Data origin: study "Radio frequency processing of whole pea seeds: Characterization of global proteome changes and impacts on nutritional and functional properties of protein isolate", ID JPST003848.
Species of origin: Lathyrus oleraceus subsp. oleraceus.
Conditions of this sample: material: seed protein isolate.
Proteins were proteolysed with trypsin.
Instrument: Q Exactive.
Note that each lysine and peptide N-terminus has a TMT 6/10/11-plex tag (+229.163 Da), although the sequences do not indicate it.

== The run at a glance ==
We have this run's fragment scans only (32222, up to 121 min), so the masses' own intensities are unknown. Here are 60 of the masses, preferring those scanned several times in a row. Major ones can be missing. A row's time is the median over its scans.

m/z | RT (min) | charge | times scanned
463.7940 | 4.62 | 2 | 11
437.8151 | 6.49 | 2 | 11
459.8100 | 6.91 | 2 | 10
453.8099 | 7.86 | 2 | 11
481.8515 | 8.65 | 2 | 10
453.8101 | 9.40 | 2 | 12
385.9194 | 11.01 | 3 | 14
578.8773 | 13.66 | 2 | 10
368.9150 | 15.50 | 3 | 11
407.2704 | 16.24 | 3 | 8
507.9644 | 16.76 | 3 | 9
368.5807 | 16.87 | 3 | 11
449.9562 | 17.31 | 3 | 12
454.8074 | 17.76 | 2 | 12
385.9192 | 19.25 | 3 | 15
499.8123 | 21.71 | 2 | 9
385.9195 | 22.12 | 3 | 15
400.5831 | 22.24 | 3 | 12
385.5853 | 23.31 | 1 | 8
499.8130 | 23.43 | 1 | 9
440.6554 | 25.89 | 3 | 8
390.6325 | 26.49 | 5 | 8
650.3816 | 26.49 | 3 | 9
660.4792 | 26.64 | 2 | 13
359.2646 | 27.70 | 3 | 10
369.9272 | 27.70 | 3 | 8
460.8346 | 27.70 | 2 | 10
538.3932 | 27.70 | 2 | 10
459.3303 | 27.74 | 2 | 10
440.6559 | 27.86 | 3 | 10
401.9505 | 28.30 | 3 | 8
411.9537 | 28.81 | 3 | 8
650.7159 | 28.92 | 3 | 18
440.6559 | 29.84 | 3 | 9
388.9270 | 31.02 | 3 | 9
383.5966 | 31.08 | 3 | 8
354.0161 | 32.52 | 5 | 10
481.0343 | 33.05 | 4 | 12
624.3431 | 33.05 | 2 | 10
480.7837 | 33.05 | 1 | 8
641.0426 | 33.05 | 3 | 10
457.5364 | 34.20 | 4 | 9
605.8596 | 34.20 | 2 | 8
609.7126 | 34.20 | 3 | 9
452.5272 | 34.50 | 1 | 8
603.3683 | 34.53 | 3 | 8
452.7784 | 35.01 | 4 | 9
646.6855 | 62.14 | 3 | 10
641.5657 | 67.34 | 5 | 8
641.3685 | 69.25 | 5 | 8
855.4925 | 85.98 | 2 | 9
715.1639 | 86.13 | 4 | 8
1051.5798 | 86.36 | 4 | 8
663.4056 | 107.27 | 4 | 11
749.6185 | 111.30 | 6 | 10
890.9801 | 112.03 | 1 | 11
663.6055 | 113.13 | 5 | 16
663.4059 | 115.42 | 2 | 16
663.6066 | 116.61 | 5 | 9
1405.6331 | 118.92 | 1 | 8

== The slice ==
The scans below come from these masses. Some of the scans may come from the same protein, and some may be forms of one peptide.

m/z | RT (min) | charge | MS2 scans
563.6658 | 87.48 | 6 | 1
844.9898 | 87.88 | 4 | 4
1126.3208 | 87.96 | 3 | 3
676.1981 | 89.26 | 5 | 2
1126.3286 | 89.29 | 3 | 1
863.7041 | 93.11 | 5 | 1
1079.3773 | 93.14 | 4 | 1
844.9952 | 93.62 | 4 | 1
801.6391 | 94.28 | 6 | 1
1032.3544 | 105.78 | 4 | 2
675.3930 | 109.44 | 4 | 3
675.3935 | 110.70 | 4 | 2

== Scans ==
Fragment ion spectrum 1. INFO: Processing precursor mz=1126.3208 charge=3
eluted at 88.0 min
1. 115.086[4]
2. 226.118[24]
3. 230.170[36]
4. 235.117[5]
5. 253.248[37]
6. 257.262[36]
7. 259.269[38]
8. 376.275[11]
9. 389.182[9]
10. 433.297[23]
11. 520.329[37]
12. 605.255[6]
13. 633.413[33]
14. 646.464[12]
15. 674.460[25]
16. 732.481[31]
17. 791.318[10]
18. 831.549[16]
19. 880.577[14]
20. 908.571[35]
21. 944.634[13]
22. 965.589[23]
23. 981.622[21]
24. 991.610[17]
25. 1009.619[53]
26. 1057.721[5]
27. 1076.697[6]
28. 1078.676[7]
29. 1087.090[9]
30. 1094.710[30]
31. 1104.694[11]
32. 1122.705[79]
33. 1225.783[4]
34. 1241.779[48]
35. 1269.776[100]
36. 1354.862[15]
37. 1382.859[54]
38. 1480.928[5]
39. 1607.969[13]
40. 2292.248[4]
Proposed sequence: SKPHTLFLPQYTDADFILVVLSGK - 50%; alternatively SKPHTIFLPQYTDADFILVVLSGK - 50%
The I/L forms fit the peaks equally well.
From: a variant or close relative of Vicilin 47k (vc-2, D3VNE2)
Ion assignments under the best match:
1. 115.086[4] <none>
2. 226.118[24] <int. PQ>
3. 230.170[36] <intact tag>
4. 235.117[5] <int. PH>
5. 253.248[37] <none>
6. 257.262[36] <none>
7. 259.269[38] <none>
8. 376.275[11] <y1>
9. 389.182[9] <int. PQY>
10. 433.297[23] <y2>
11. 520.329[37] <y3>
12. 605.255[6] <int. PQYTD>
13. 633.413[33] <y4>
14. 646.464[12] <a2>
15. 674.460[25] <b2>
16. 732.481[31] <y5>
17. 791.318[10] <none>
18. 831.549[16] <y6>
19. 880.577[14] <a4>
20. 908.571[35] <b4>
21. 944.634[13] <y7>
22. 965.589[23] <none>
23. 981.622[21] <a5>
24. 991.610[17] <b5-H2O>
25. 1009.619[53] <b5>
26. 1057.721[5] <y8>
27. 1076.697[6] <none>
28. 1078.676[7] <none>
29. 1087.090[9] <b15(2+)>
30. 1094.710[30] <a6>
31. 1104.694[11] <b6-H2O>
32. 1122.705[79] <b6>
33. 1225.783[4] <none>
34. 1241.779[48] <a7>
35. 1269.776[100] <b7>
36. 1354.862[15] <a8>
37. 1382.859[54] <b8>
38. 1480.928[5] <none>
39. 1607.969[13] <b10>
40. 2292.248[4] <none>

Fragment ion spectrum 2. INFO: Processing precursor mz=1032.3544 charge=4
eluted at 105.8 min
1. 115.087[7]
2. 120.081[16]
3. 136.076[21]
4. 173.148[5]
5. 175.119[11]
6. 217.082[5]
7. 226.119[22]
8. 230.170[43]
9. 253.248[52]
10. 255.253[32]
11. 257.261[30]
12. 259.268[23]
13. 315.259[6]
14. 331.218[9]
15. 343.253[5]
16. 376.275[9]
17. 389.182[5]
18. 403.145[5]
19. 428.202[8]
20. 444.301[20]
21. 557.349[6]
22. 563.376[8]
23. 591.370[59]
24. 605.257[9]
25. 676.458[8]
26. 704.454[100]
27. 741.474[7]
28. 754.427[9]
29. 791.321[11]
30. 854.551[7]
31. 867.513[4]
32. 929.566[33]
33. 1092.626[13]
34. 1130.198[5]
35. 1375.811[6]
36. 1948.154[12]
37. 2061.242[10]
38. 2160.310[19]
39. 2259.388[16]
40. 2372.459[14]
Proposed sequence: TLFLPQYTDADFILVVLSGKATLTVLKSNDR - 90%
From: a variant or close relative of Vicilin 47k (vc-2, D3VNE2)
Ion assignments:
1. 115.087[7] <none>
2. 120.081[16] <immonium F>
3. 136.076[21] <immonium Y>
4. 173.148[5] <none>
5. 175.119[11] <y1>
6. 217.082[5] <int. TD>
7. 226.119[22] <int. PQ>
8. 230.170[43] <intact tag>
9. 253.248[52] <none>
10. 255.253[32] <none>
11. 257.261[30] <none>
12. 259.268[23] <none>
13. 315.259[6] <none>
14. 331.218[9] <b1>
15. 343.253[5] <none>
16. 376.275[9] <none>
17. 389.182[5] <int. PQY>
18. 403.145[5] <int. TDAD>
19. 428.202[8] <none>
20. 444.301[20] <b2>
21. 557.349[6] <none>
22. 563.376[8] <a3>
23. 591.370[59] <b3>
24. 605.257[9] <int. PQYTD>
25. 676.458[8] <a4>
26. 704.454[100] <b4>
27. 741.474[7] <none>
28. 754.427[9] <none>
29. 791.321[11] <none>
30. 854.551[7] <none>
31. 867.513[4] <none>
32. 929.566[33] <b6>
33. 1092.626[13] <b7>
34. 1130.198[5] <y17(2+)>
35. 1375.811[6] <y10>
36. 1948.154[12] <y14>
37. 2061.242[10] <y15>
38. 2160.310[19] <y16>
39. 2259.388[16] <y17>
40. 2372.459[14] <y18>

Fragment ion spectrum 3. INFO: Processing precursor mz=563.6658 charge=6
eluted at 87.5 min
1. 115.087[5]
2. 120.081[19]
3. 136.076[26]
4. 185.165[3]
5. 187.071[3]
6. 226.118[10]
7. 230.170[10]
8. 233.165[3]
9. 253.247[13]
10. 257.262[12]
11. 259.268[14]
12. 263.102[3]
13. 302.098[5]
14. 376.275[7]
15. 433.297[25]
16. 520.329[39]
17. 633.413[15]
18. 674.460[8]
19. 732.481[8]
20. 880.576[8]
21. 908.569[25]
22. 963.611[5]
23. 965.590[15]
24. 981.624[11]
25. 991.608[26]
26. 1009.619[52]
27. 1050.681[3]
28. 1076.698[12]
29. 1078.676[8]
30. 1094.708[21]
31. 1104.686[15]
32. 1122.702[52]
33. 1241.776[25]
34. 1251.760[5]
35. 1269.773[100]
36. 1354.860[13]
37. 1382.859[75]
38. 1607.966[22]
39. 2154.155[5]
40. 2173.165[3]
Proposed sequence: SKPHTLFLPQYTDADFILVVLSGK - 50%; alternatively SKPHTIFLPQYTDADFILVVLSGK - 50%
The I/L forms fit the peaks equally well.
From: a variant or close relative of Vicilin 47k (vc-2, D3VNE2)
Ion assignments under the best match:
1. 115.087[5] <none>
2. 120.081[19] <immonium F>
3. 136.076[26] <immonium Y>
4. 185.165[3] <none>
5. 187.071[3] <int. DA>
6. 226.118[10] <int. PQ>
7. 230.170[10] <intact tag>
8. 233.165[3] <none>
9. 253.247[13] <none>
10. 257.262[12] <none>
11. 259.268[14] <none>
12. 263.102[3] <int. DF>
13. 302.098[5] <int. DAD>
14. 376.275[7] <y1>
15. 433.297[25] <y2>
16. 520.329[39] <y3>
17. 633.413[15] <y4>
18. 674.460[8] <b2>
19. 732.481[8] <y5>
20. 880.576[8] <a4>
21. 908.569[25] <b4>
22. 963.611[5] <none>
23. 965.590[15] <none>
24. 981.624[11] <a5>
25. 991.608[26] <b5-H2O>
26. 1009.619[52] <b5>
27. 1050.681[3] <none>
28. 1076.698[12] <none>
29. 1078.676[8] <none>
30. 1094.708[21] <a6>
31. 1104.686[15] <b6-H2O>
32. 1122.702[52] <b6>
33. 1241.776[25] <a7>
34. 1251.760[5] <b7-H2O>
35. 1269.773[100] <b7>
36. 1354.860[13] <a8>
37. 1382.859[75] <b8>
38. 1607.966[22] <b10>
39. 2154.155[5] <none>
40. 2173.165[3] <b15>

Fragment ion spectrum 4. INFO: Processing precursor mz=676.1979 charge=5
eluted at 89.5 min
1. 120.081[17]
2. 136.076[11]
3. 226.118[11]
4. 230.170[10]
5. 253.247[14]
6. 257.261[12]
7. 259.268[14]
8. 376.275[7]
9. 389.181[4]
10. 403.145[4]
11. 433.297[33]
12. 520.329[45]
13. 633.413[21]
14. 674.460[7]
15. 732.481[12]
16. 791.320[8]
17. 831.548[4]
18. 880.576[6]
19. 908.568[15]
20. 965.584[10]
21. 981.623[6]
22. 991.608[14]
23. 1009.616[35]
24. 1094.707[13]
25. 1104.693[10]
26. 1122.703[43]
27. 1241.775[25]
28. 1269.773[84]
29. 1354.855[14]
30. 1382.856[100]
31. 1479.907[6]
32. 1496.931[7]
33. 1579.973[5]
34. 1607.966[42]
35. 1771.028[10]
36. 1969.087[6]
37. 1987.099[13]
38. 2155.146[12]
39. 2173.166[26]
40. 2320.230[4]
Proposed sequence: SKPHTLFLPQYTDADFILVVLSGK - 50%; alternatively SKPHTIFLPQYTDADFILVVLSGK - 50%
The I/L forms fit the peaks equally well.
From: a variant or close relative of Vicilin 47k (vc-2, D3VNE2)
Ion assignments under the best match:
1. 120.081[17] <immonium F>
2. 136.076[11] <immonium Y>
3. 226.118[11] <int. PQ>
4. 230.170[10] <intact tag>
5. 253.247[14] <none>
6. 257.261[12] <none>
7. 259.268[14] <none>
8. 376.275[7] <y1>
9. 389.181[4] <int. PQY>
10. 403.145[4] <int. TDAD>
11. 433.297[33] <y2>
12. 520.329[45] <y3>
13. 633.413[21] <y4>
14. 674.460[7] <b2>
15. 732.481[12] <y5>
16. 791.320[8] <none>
17. 831.548[4] <y6>
18. 880.576[6] <a4>
19. 908.568[15] <b4>
20. 965.584[10] <none>
21. 981.623[6] <a5>
22. 991.608[14] <b5-H2O>
23. 1009.616[35] <b5>
24. 1094.707[13] <a6>
25. 1104.693[10] <b6-H2O>
26. 1122.703[43] <b6>
27. 1241.775[25] <a7>
28. 1269.773[84] <b7>
29. 1354.855[14] <a8>
30. 1382.856[100] <b8>
31. 1479.907[6] <b9>
32. 1496.931[7] <none>
33. 1579.973[5] <a10>
34. 1607.966[42] <b10>
35. 1771.028[10] <b11>
36. 1969.087[6] <b13-H2O>
37. 1987.099[13] <b13>
38. 2155.146[12] <b15-H2O>
39. 2173.166[26] <b15>
40. 2320.230[4] <b16>

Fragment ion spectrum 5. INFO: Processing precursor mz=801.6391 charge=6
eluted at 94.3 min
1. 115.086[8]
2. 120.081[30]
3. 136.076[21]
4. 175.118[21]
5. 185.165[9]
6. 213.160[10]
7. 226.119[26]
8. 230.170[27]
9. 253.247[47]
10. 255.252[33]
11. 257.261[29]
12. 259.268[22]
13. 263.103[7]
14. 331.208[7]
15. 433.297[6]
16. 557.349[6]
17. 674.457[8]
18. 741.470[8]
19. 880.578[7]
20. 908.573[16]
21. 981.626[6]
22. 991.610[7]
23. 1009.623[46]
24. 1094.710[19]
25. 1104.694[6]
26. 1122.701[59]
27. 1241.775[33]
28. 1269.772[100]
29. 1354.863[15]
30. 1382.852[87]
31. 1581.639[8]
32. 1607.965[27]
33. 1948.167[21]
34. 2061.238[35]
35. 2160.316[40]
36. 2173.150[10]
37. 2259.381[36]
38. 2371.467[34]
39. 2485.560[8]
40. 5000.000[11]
Relative to scan 2, the neutral mass is about 678.40 Da heavier. Recurring here: scan 2's y1, y14, y15, y16 and y17. Shifted by that mass: that scan's b1 to 1009.623 (b5 here), b2 to 1122.701 (b6 here), b3 to 1269.772 (b7 here), b4 to 1382.852 (b8 here), b6 to 1607.965 (b10 here).
Proposed sequence: SKPHTLFLPQYTDADFILVVLSGKATLTVLKSNDR - 90%
From: a variant or close relative of Vicilin 47k (vc-2, D3VNE2)
Ion assignments:
1. 115.086[8] <none>
2. 120.081[30] <immonium F>
3. 136.076[21] <immonium Y>
4. 175.118[21] <y1>
5. 185.165[9] <int. LV-CO>
6. 213.160[10] <int. LV>
7. 226.119[26] <int. PQ>
8. 230.170[27] <intact tag>
9. 253.247[47] <none>
10. 255.252[33] <none>
11. 257.261[29] <none>
12. 259.268[22] <none>
13. 263.103[7] <int. DF>
14. 331.208[7] <none>
15. 433.297[6] <none>
16. 557.349[6] <none>
17. 674.457[8] <b2>
18. 741.470[8] <none>
19. 880.578[7] <a4>
20. 908.573[16] <b4>
21. 981.626[6] <a5>
22. 991.610[7] <b5-H2O>
23. 1009.623[46] <b5>
24. 1094.710[19] <a6>
25. 1104.694[6] <b6-H2O>
26. 1122.701[59] <b6>
27. 1241.775[33] <a7>
28. 1269.772[100] <b7>
29. 1354.863[15] <a8>
30. 1382.852[87] <b8>
31. 1581.639[8] <none>
32. 1607.965[27] <b10>
33. 1948.167[21] <y14>
34. 2061.238[35] <y15>
35. 2160.316[40] <y16>
36. 2173.150[10] <b15>
37. 2259.381[36] <y17>
38. 2371.467[34] <none>
39. 2485.560[8] <y19>
40. 5000.000[11] <none>

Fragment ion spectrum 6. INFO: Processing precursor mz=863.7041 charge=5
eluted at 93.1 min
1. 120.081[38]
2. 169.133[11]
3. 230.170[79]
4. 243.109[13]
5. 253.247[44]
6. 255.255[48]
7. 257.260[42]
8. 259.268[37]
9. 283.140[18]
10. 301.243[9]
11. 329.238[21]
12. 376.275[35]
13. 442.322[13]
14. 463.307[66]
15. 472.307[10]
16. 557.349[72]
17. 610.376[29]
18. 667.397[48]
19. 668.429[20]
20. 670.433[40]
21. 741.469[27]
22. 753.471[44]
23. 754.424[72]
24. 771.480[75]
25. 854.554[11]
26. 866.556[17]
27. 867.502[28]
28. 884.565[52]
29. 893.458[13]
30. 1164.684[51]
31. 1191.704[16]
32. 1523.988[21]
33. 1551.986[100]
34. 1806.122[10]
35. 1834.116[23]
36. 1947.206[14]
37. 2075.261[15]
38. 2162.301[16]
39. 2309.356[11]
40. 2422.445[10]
Proposed sequence: VLDLTIPVNKPGQLQSFLLSGTQNQPSLLSGFSK - 99%
From: a variant or close relative of Vicilin 47k (vc-2, D3VNE2)
Ion assignments:
1. 120.081[38] <immonium F>
2. 169.133[11] <none>
3. 230.170[79] <intact tag>
4. 243.109[13] <int. QN>
5. 253.247[44] <none>
6. 255.255[48] <none>
7. 257.260[42] <none>
8. 259.268[37] <none>
9. 283.140[18] <int. PGQ>
10. 301.243[9] <a1>
11. 329.238[21] <b1>
12. 376.275[35] <y1>
13. 442.322[13] <b2>
14. 463.307[66] <y2>
15. 472.307[10] <int. NK>
16. 557.349[72] <b3>
17. 610.376[29] <y3>
18. 667.397[48] <y4>
19. 668.429[20] <int. PVNK>
20. 670.433[40] <b4>
21. 741.469[27] <none>
22. 753.471[44] <b5-H2O>
23. 754.424[72] <y5>
24. 771.480[75] <b5>
25. 854.554[11] <none>
26. 866.556[17] <b6-H2O>
27. 867.502[28] <none>
28. 884.565[52] <b6>
29. 893.458[13] <none>
30. 1164.684[51] <y9>
31. 1191.704[16] <none>
32. 1523.988[21] <a10>
33. 1551.986[100] <b10>
34. 1806.122[10] <a13>
35. 1834.116[23] <b13>
36. 1947.206[14] <b14>
37. 2075.261[15] <b15>
38. 2162.301[16] <b16>
39. 2309.356[11] <b17>
40. 2422.445[10] <b18>

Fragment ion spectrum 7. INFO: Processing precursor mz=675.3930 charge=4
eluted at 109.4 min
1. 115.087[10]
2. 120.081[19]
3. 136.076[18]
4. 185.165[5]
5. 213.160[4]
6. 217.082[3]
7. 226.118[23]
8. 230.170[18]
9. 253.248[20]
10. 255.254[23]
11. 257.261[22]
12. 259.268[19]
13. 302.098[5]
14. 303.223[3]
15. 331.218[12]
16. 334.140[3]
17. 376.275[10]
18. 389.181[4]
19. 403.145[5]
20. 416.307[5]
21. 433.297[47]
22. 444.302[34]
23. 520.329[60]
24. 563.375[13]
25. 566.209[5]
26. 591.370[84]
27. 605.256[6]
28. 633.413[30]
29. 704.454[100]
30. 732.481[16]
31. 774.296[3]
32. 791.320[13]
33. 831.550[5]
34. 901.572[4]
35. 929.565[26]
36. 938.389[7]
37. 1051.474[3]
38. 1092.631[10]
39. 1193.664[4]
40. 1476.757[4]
Proposed sequence: TLFLPQYTDADFILVVLSGK - 50%; alternatively TIFLPQYTDADFILVVLSGK - 50%
The I/L forms fit the peaks equally well.
From: a variant or close relative of Vicilin 47k (vc-2, D3VNE2)
Ion assignments under the best match:
1. 115.087[10] <none>
2. 120.081[19] <immonium F>
3. 136.076[18] <immonium Y>
4. 185.165[5] <int. LV-CO>
5. 213.160[4] <int. LV>
6. 217.082[3] <int. TD>
7. 226.118[23] <int. PQ>
8. 230.170[18] <intact tag>
9. 253.248[20] <none>
10. 255.254[23] <none>
11. 257.261[22] <none>
12. 259.268[19] <none>
13. 302.098[5] <int. DAD>
14. 303.223[3] <a1>
15. 331.218[12] <b1>
16. 334.140[3] <int. ADF>
17. 376.275[10] <y1>
18. 389.181[4] <int. PQY>
19. 403.145[5] <int. TDAD>
20. 416.307[5] <a2>
21. 433.297[47] <y2>
22. 444.302[34] <b2>
23. 520.329[60] <y3>
24. 563.375[13] <a3>
25. 566.209[5] <none>
26. 591.370[84] <b3>
27. 605.256[6] <int. PQYTD>
28. 633.413[30] <y4>
29. 704.454[100] <b4>
30. 732.481[16] <y5>
31. 774.296[3] <none>
32. 791.320[13] <none>
33. 831.550[5] <y6>
34. 901.572[4] <a6>
35. 929.565[26] <b6>
36. 938.389[7] <none>
37. 1051.474[3] <none>
38. 1092.631[10] <b7>
39. 1193.664[4] <none>
40. 1476.757[4] <b11-H2O>

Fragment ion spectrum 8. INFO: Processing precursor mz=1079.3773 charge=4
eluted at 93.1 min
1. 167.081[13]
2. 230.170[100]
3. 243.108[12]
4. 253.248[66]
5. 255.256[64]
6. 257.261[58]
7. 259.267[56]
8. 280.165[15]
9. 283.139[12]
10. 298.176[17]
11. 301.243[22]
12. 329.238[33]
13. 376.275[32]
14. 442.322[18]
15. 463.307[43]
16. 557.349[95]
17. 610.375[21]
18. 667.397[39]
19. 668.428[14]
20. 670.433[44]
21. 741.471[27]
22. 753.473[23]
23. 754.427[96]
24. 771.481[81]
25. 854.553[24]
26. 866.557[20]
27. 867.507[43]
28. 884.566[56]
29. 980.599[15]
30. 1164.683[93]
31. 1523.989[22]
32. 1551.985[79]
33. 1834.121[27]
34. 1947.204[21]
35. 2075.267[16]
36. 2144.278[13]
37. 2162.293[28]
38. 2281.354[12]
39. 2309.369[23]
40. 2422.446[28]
Same neutral mass as scan 6, at another charge and at about the same time. Shared peaks include scan 6's b17, b18, y1, y2, y3, y4, y5 and y9.
Proposed sequence: VLDLTIPVNKPGQLQSFLLSGTQNQPSLLSGFSK - 99%
From: a variant or close relative of Vicilin 47k (vc-2, D3VNE2)
Ion assignments:
1. 167.081[13] <none>
2. 230.170[100] <intact tag>
3. 243.108[12] <int. QN>
4. 253.248[66] <none>
5. 255.256[64] <none>
6. 257.261[58] <none>
7. 259.267[56] <none>
8. 280.165[15] <int. PSL-H2O>
9. 283.139[12] <int. PGQ>
10. 298.176[17] <int. PSL>
11. 301.243[22] <a1>
12. 329.238[33] <b1>
13. 376.275[32] <y1>
14. 442.322[18] <b2>
15. 463.307[43] <y2>
16. 557.349[95] <b3>
17. 610.375[21] <y3>
18. 667.397[39] <y4>
19. 668.428[14] <int. PVNK>
20. 670.433[44] <b4>
21. 741.471[27] <none>
22. 753.473[23] <b5-H2O>
23. 754.427[96] <y5>
24. 771.481[81] <b5>
25. 854.553[24] <none>
26. 866.557[20] <b6-H2O>
27. 867.507[43] <y6>
28. 884.566[56] <b6>
29. 980.599[15] <y7>
30. 1164.683[93] <y9>
31. 1523.989[22] <a10>
32. 1551.985[79] <b10>
33. 1834.121[27] <b13>
34. 1947.204[21] <b14>
35. 2075.267[16] <b15>
36. 2144.278[13] <b16-H2O>
37. 2162.293[28] <b16>
38. 2281.354[12] <a17>
39. 2309.369[23] <b17>
40. 2422.446[28] <b18>

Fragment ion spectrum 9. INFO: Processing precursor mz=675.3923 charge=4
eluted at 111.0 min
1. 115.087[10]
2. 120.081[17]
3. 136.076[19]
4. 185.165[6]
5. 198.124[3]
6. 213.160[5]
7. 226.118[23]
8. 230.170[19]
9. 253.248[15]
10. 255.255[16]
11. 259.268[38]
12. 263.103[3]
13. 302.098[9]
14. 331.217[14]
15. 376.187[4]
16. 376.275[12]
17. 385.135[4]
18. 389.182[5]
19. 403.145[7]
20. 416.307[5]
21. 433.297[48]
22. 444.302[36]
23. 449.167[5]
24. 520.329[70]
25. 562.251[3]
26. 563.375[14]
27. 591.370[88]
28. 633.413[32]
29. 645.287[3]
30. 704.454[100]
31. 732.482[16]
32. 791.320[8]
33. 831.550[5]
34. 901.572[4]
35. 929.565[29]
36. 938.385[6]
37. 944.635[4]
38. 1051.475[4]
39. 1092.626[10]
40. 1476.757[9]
Proposed sequence: TLFLPQYTDADFILVVLSGK - 50%; alternatively TIFLPQYTDADFILVVLSGK - 50%
The I/L forms fit the peaks equally well.
From: a variant or close relative of Vicilin 47k (vc-2, D3VNE2)
Ion assignments under the best match:
1. 115.087[10] <none>
2. 120.081[17] <immonium F>
3. 136.076[19] <immonium Y>
4. 185.165[6] <int. LV-CO>
5. 198.124[3] <int. PQ-CO>
6. 213.160[5] <int. LV>
7. 226.118[23] <int. PQ>
8. 230.170[19] <intact tag>
9. 253.248[15] <none>
10. 255.255[16] <none>
11. 259.268[38] <none>
12. 263.103[3] <int. DF>
13. 302.098[9] <int. DAD>
14. 331.217[14] <b1>
15. 376.187[4] <int. DFI>
16. 376.275[12] <y1>
17. 385.135[4] <none>
18. 389.182[5] <int. PQY>
19. 403.145[7] <int. TDAD>
20. 416.307[5] <a2>
21. 433.297[48] <y2>
22. 444.302[36] <b2>
23. 449.167[5] <int. DADF>
24. 520.329[70] <y3>
25. 562.251[3] <none>
26. 563.375[14] <a3>
27. 591.370[88] <b3>
28. 633.413[32] <y4>
29. 645.287[3] <none>
30. 704.454[100] <b4>
31. 732.482[16] <y5>
32. 791.320[8] <none>
33. 831.550[5] <y6>
34. 901.572[4] <a6>
35. 929.565[29] <b6>
36. 938.385[6] <none>
37. 944.635[4] <y7>
38. 1051.475[4] <none>
39. 1092.626[10] <b7>
40. 1476.757[9] <b11-H2O>

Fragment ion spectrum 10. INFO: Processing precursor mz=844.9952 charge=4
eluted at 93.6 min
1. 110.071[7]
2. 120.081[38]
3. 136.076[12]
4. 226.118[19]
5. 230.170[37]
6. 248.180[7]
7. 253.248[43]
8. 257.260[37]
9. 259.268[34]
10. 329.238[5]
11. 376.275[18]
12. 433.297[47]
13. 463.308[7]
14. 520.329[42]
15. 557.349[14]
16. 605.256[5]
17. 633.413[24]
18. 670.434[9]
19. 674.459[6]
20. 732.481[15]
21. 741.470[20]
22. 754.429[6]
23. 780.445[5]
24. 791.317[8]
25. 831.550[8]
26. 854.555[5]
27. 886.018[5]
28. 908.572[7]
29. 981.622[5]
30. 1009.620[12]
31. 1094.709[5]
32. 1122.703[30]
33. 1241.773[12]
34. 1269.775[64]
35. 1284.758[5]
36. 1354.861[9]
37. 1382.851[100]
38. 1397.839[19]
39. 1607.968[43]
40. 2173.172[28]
Proposed sequence: SKPHTLFLPQYTDADFILVVLSGK - 50%; alternatively SKPHTIFLPQYTDADFILVVLSGK - 50%
The I/L forms fit the peaks equally well.
From: a variant or close relative of Vicilin 47k (vc-2, D3VNE2)
Ion assignments under the best match:
1. 110.071[7] <immonium H>
2. 120.081[38] <immonium F>
3. 136.076[12] <immonium Y>
4. 226.118[19] <int. PQ>
5. 230.170[37] <intact tag>
6. 248.180[7] <none>
7. 253.248[43] <none>
8. 257.260[37] <none>
9. 259.268[34] <none>
10. 329.238[5] <none>
11. 376.275[18] <y1>
12. 433.297[47] <y2>
13. 463.308[7] <none>
14. 520.329[42] <y3>
15. 557.349[14] <none>
16. 605.256[5] <int. PQYTD>
17. 633.413[24] <y4>
18. 670.434[9] <none>
19. 674.459[6] <b2>
20. 732.481[15] <y5>
21. 741.470[20] <none>
22. 754.429[6] <none>
23. 780.445[5] <none>
24. 791.317[8] <none>
25. 831.550[8] <y6>
26. 854.555[5] <none>
27. 886.018[5] <b11(2+)>
28. 908.572[7] <b4>
29. 981.622[5] <a5>
30. 1009.620[12] <b5>
31. 1094.709[5] <a6>
32. 1122.703[30] <b6>
33. 1241.773[12] <a7>
34. 1269.775[64] <b7>
35. 1284.758[5] <none>
36. 1354.861[9] <a8>
37. 1382.851[100] <b8>
38. 1397.839[19] <none>
39. 1607.968[43] <b10>
40. 2173.172[28] <b15>

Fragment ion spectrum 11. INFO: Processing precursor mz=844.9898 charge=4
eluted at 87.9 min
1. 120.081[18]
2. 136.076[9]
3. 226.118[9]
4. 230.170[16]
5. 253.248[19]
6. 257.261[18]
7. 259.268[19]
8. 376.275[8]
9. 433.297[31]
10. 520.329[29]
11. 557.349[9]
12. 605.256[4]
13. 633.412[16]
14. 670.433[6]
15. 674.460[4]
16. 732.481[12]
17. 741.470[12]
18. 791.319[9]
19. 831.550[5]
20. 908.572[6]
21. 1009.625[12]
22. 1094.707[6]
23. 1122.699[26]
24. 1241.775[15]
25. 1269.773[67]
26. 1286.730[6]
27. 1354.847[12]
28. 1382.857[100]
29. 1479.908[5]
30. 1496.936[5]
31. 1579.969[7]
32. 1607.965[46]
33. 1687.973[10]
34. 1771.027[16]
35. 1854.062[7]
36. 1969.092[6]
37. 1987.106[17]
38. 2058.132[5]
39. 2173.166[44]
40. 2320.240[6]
Proposed sequence: SKPHTLFLPQYTDADFILVVLSGK - 50%; alternatively SKPHTIFLPQYTDADFILVVLSGK - 50%
The I/L forms fit the peaks equally well.
From: a variant or close relative of Vicilin 47k (vc-2, D3VNE2)
Ion assignments under the best match:
1. 120.081[18] <immonium F>
2. 136.076[9] <immonium Y>
3. 226.118[9] <int. PQ>
4. 230.170[16] <intact tag>
5. 253.248[19] <none>
6. 257.261[18] <none>
7. 259.268[19] <none>
8. 376.275[8] <y1>
9. 433.297[31] <y2>
10. 520.329[29] <y3>
11. 557.349[9] <none>
12. 605.256[4] <int. PQYTD>
13. 633.412[16] <y4>
14. 670.433[6] <none>
15. 674.460[4] <b2>
16. 732.481[12] <y5>
17. 741.470[12] <none>
18. 791.319[9] <none>
19. 831.550[5] <y6>
20. 908.572[6] <b4>
21. 1009.625[12] <b5>
22. 1094.707[6] <a6>
23. 1122.699[26] <b6>
24. 1241.775[15] <a7>
25. 1269.773[67] <b7>
26. 1286.730[6] <none>
27. 1354.847[12] <none>
28. 1382.857[100] <b8>
29. 1479.908[5] <b9>
30. 1496.936[5] <none>
31. 1579.969[7] <a10>
32. 1607.965[46] <b10>
33. 1687.973[10] <none>
34. 1771.027[16] <b11>
35. 1854.062[7] <b12-H2O>
36. 1969.092[6] <b13-H2O>
37. 1987.106[17] <b13>
38. 2058.132[5] <b14>
39. 2173.166[44] <b15>
40. 2320.240[6] <b16>

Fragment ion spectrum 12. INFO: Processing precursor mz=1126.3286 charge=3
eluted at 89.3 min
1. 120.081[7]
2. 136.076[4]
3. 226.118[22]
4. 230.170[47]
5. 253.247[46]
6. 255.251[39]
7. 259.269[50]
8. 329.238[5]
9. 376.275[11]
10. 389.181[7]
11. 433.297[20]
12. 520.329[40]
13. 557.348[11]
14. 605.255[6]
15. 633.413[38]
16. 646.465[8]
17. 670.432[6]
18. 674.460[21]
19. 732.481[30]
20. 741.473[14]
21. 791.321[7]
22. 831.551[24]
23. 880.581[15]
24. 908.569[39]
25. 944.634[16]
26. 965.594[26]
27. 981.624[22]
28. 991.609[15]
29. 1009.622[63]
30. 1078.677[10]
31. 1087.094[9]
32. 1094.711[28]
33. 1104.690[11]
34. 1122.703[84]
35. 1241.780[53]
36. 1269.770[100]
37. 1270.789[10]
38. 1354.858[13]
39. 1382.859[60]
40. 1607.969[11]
Proposed sequence: SKPHTLFLPQYTDADFILVVLSGK - 50%; alternatively SKPHTIFLPQYTDADFILVVLSGK - 50%
The I/L forms fit the peaks equally well.
From: a variant or close relative of Vicilin 47k (vc-2, D3VNE2)
Ion assignments under the best match:
1. 120.081[7] <immonium F>
2. 136.076[4] <immonium Y>
3. 226.118[22] <int. PQ>
4. 230.170[47] <intact tag>
5. 253.247[46] <none>
6. 255.251[39] <none>
7. 259.269[50] <none>
8. 329.238[5] <none>
9. 376.275[11] <y1>
10. 389.181[7] <int. PQY>
11. 433.297[20] <y2>
12. 520.329[40] <y3>
13. 557.348[11] <none>
14. 605.255[6] <int. PQYTD>
15. 633.413[38] <y4>
16. 646.465[8] <a2>
17. 670.432[6] <none>
18. 674.460[21] <b2>
19. 732.481[30] <y5>
20. 741.473[14] <none>
21. 791.321[7] <none>
22. 831.551[24] <y6>
23. 880.581[15] <a4>
24. 908.569[39] <b4>
25. 944.634[16] <y7>
26. 965.594[26] <none>
27. 981.624[22] <a5>
28. 991.609[15] <b5-H2O>
29. 1009.622[63] <b5>
30. 1078.677[10] <none>
31. 1087.094[9] <b15(2+)>
32. 1094.711[28] <a6>
33. 1104.690[11] <b6-H2O>
34. 1122.703[84] <b6>
35. 1241.780[53] <a7>
36. 1269.770[100] <b7>
37. 1270.789[10] <none>
38. 1354.858[13] <a8>
39. 1382.859[60] <b8>
40. 1607.969[11] <b10>

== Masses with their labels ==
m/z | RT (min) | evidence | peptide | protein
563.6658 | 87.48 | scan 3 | SKPHTLFLPQYTDADFILVVLSGK (I or L uncertain) | a variant or close relative of vc-2
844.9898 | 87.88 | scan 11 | SKPHTLFLPQYTDADFILVVLSGK (I or L uncertain) | a variant or close relative of vc-2
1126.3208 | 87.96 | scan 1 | SKPHTLFLPQYTDADFILVVLSGK (I or L uncertain) | a variant or close relative of vc-2
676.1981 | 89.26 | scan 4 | SKPHTLFLPQYTDADFILVVLSGK (I or L uncertain) | a variant or close relative of vc-2
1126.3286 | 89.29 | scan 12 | SKPHTLFLPQYTDADFILVVLSGK (I or L uncertain) | a variant or close relative of vc-2
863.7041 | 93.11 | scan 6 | VLDLTIPVNKPGQLQSFLLSGTQNQPSLLSGFSK | a variant or close relative of vc-2
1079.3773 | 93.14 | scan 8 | VLDLTIPVNKPGQLQSFLLSGTQNQPSLLSGFSK | a variant or close relative of vc-2
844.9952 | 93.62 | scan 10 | SKPHTLFLPQYTDADFILVVLSGK (I or L uncertain) | a variant or close relative of vc-2
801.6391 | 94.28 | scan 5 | SKPHTLFLPQYTDADFILVVLSGKATLTVLKSNDR | a variant or close relative of vc-2
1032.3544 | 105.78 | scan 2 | TLFLPQYTDADFILVVLSGKATLTVLKSNDR | a variant or close relative of vc-2
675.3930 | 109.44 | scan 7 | TLFLPQYTDADFILVVLSGK (I or L uncertain) | a variant or close relative of vc-2
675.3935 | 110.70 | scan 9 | TLFLPQYTDADFILVVLSGK (I or L uncertain) | a variant or close relative of vc-2

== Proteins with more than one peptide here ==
- Scans 1, 2, 3, 4, 5, 6, 7, 8, 9, 10, 11 and 12: 5 peptides of Vicilin 47k (vc-2, D3VNE2) or of its close relatives.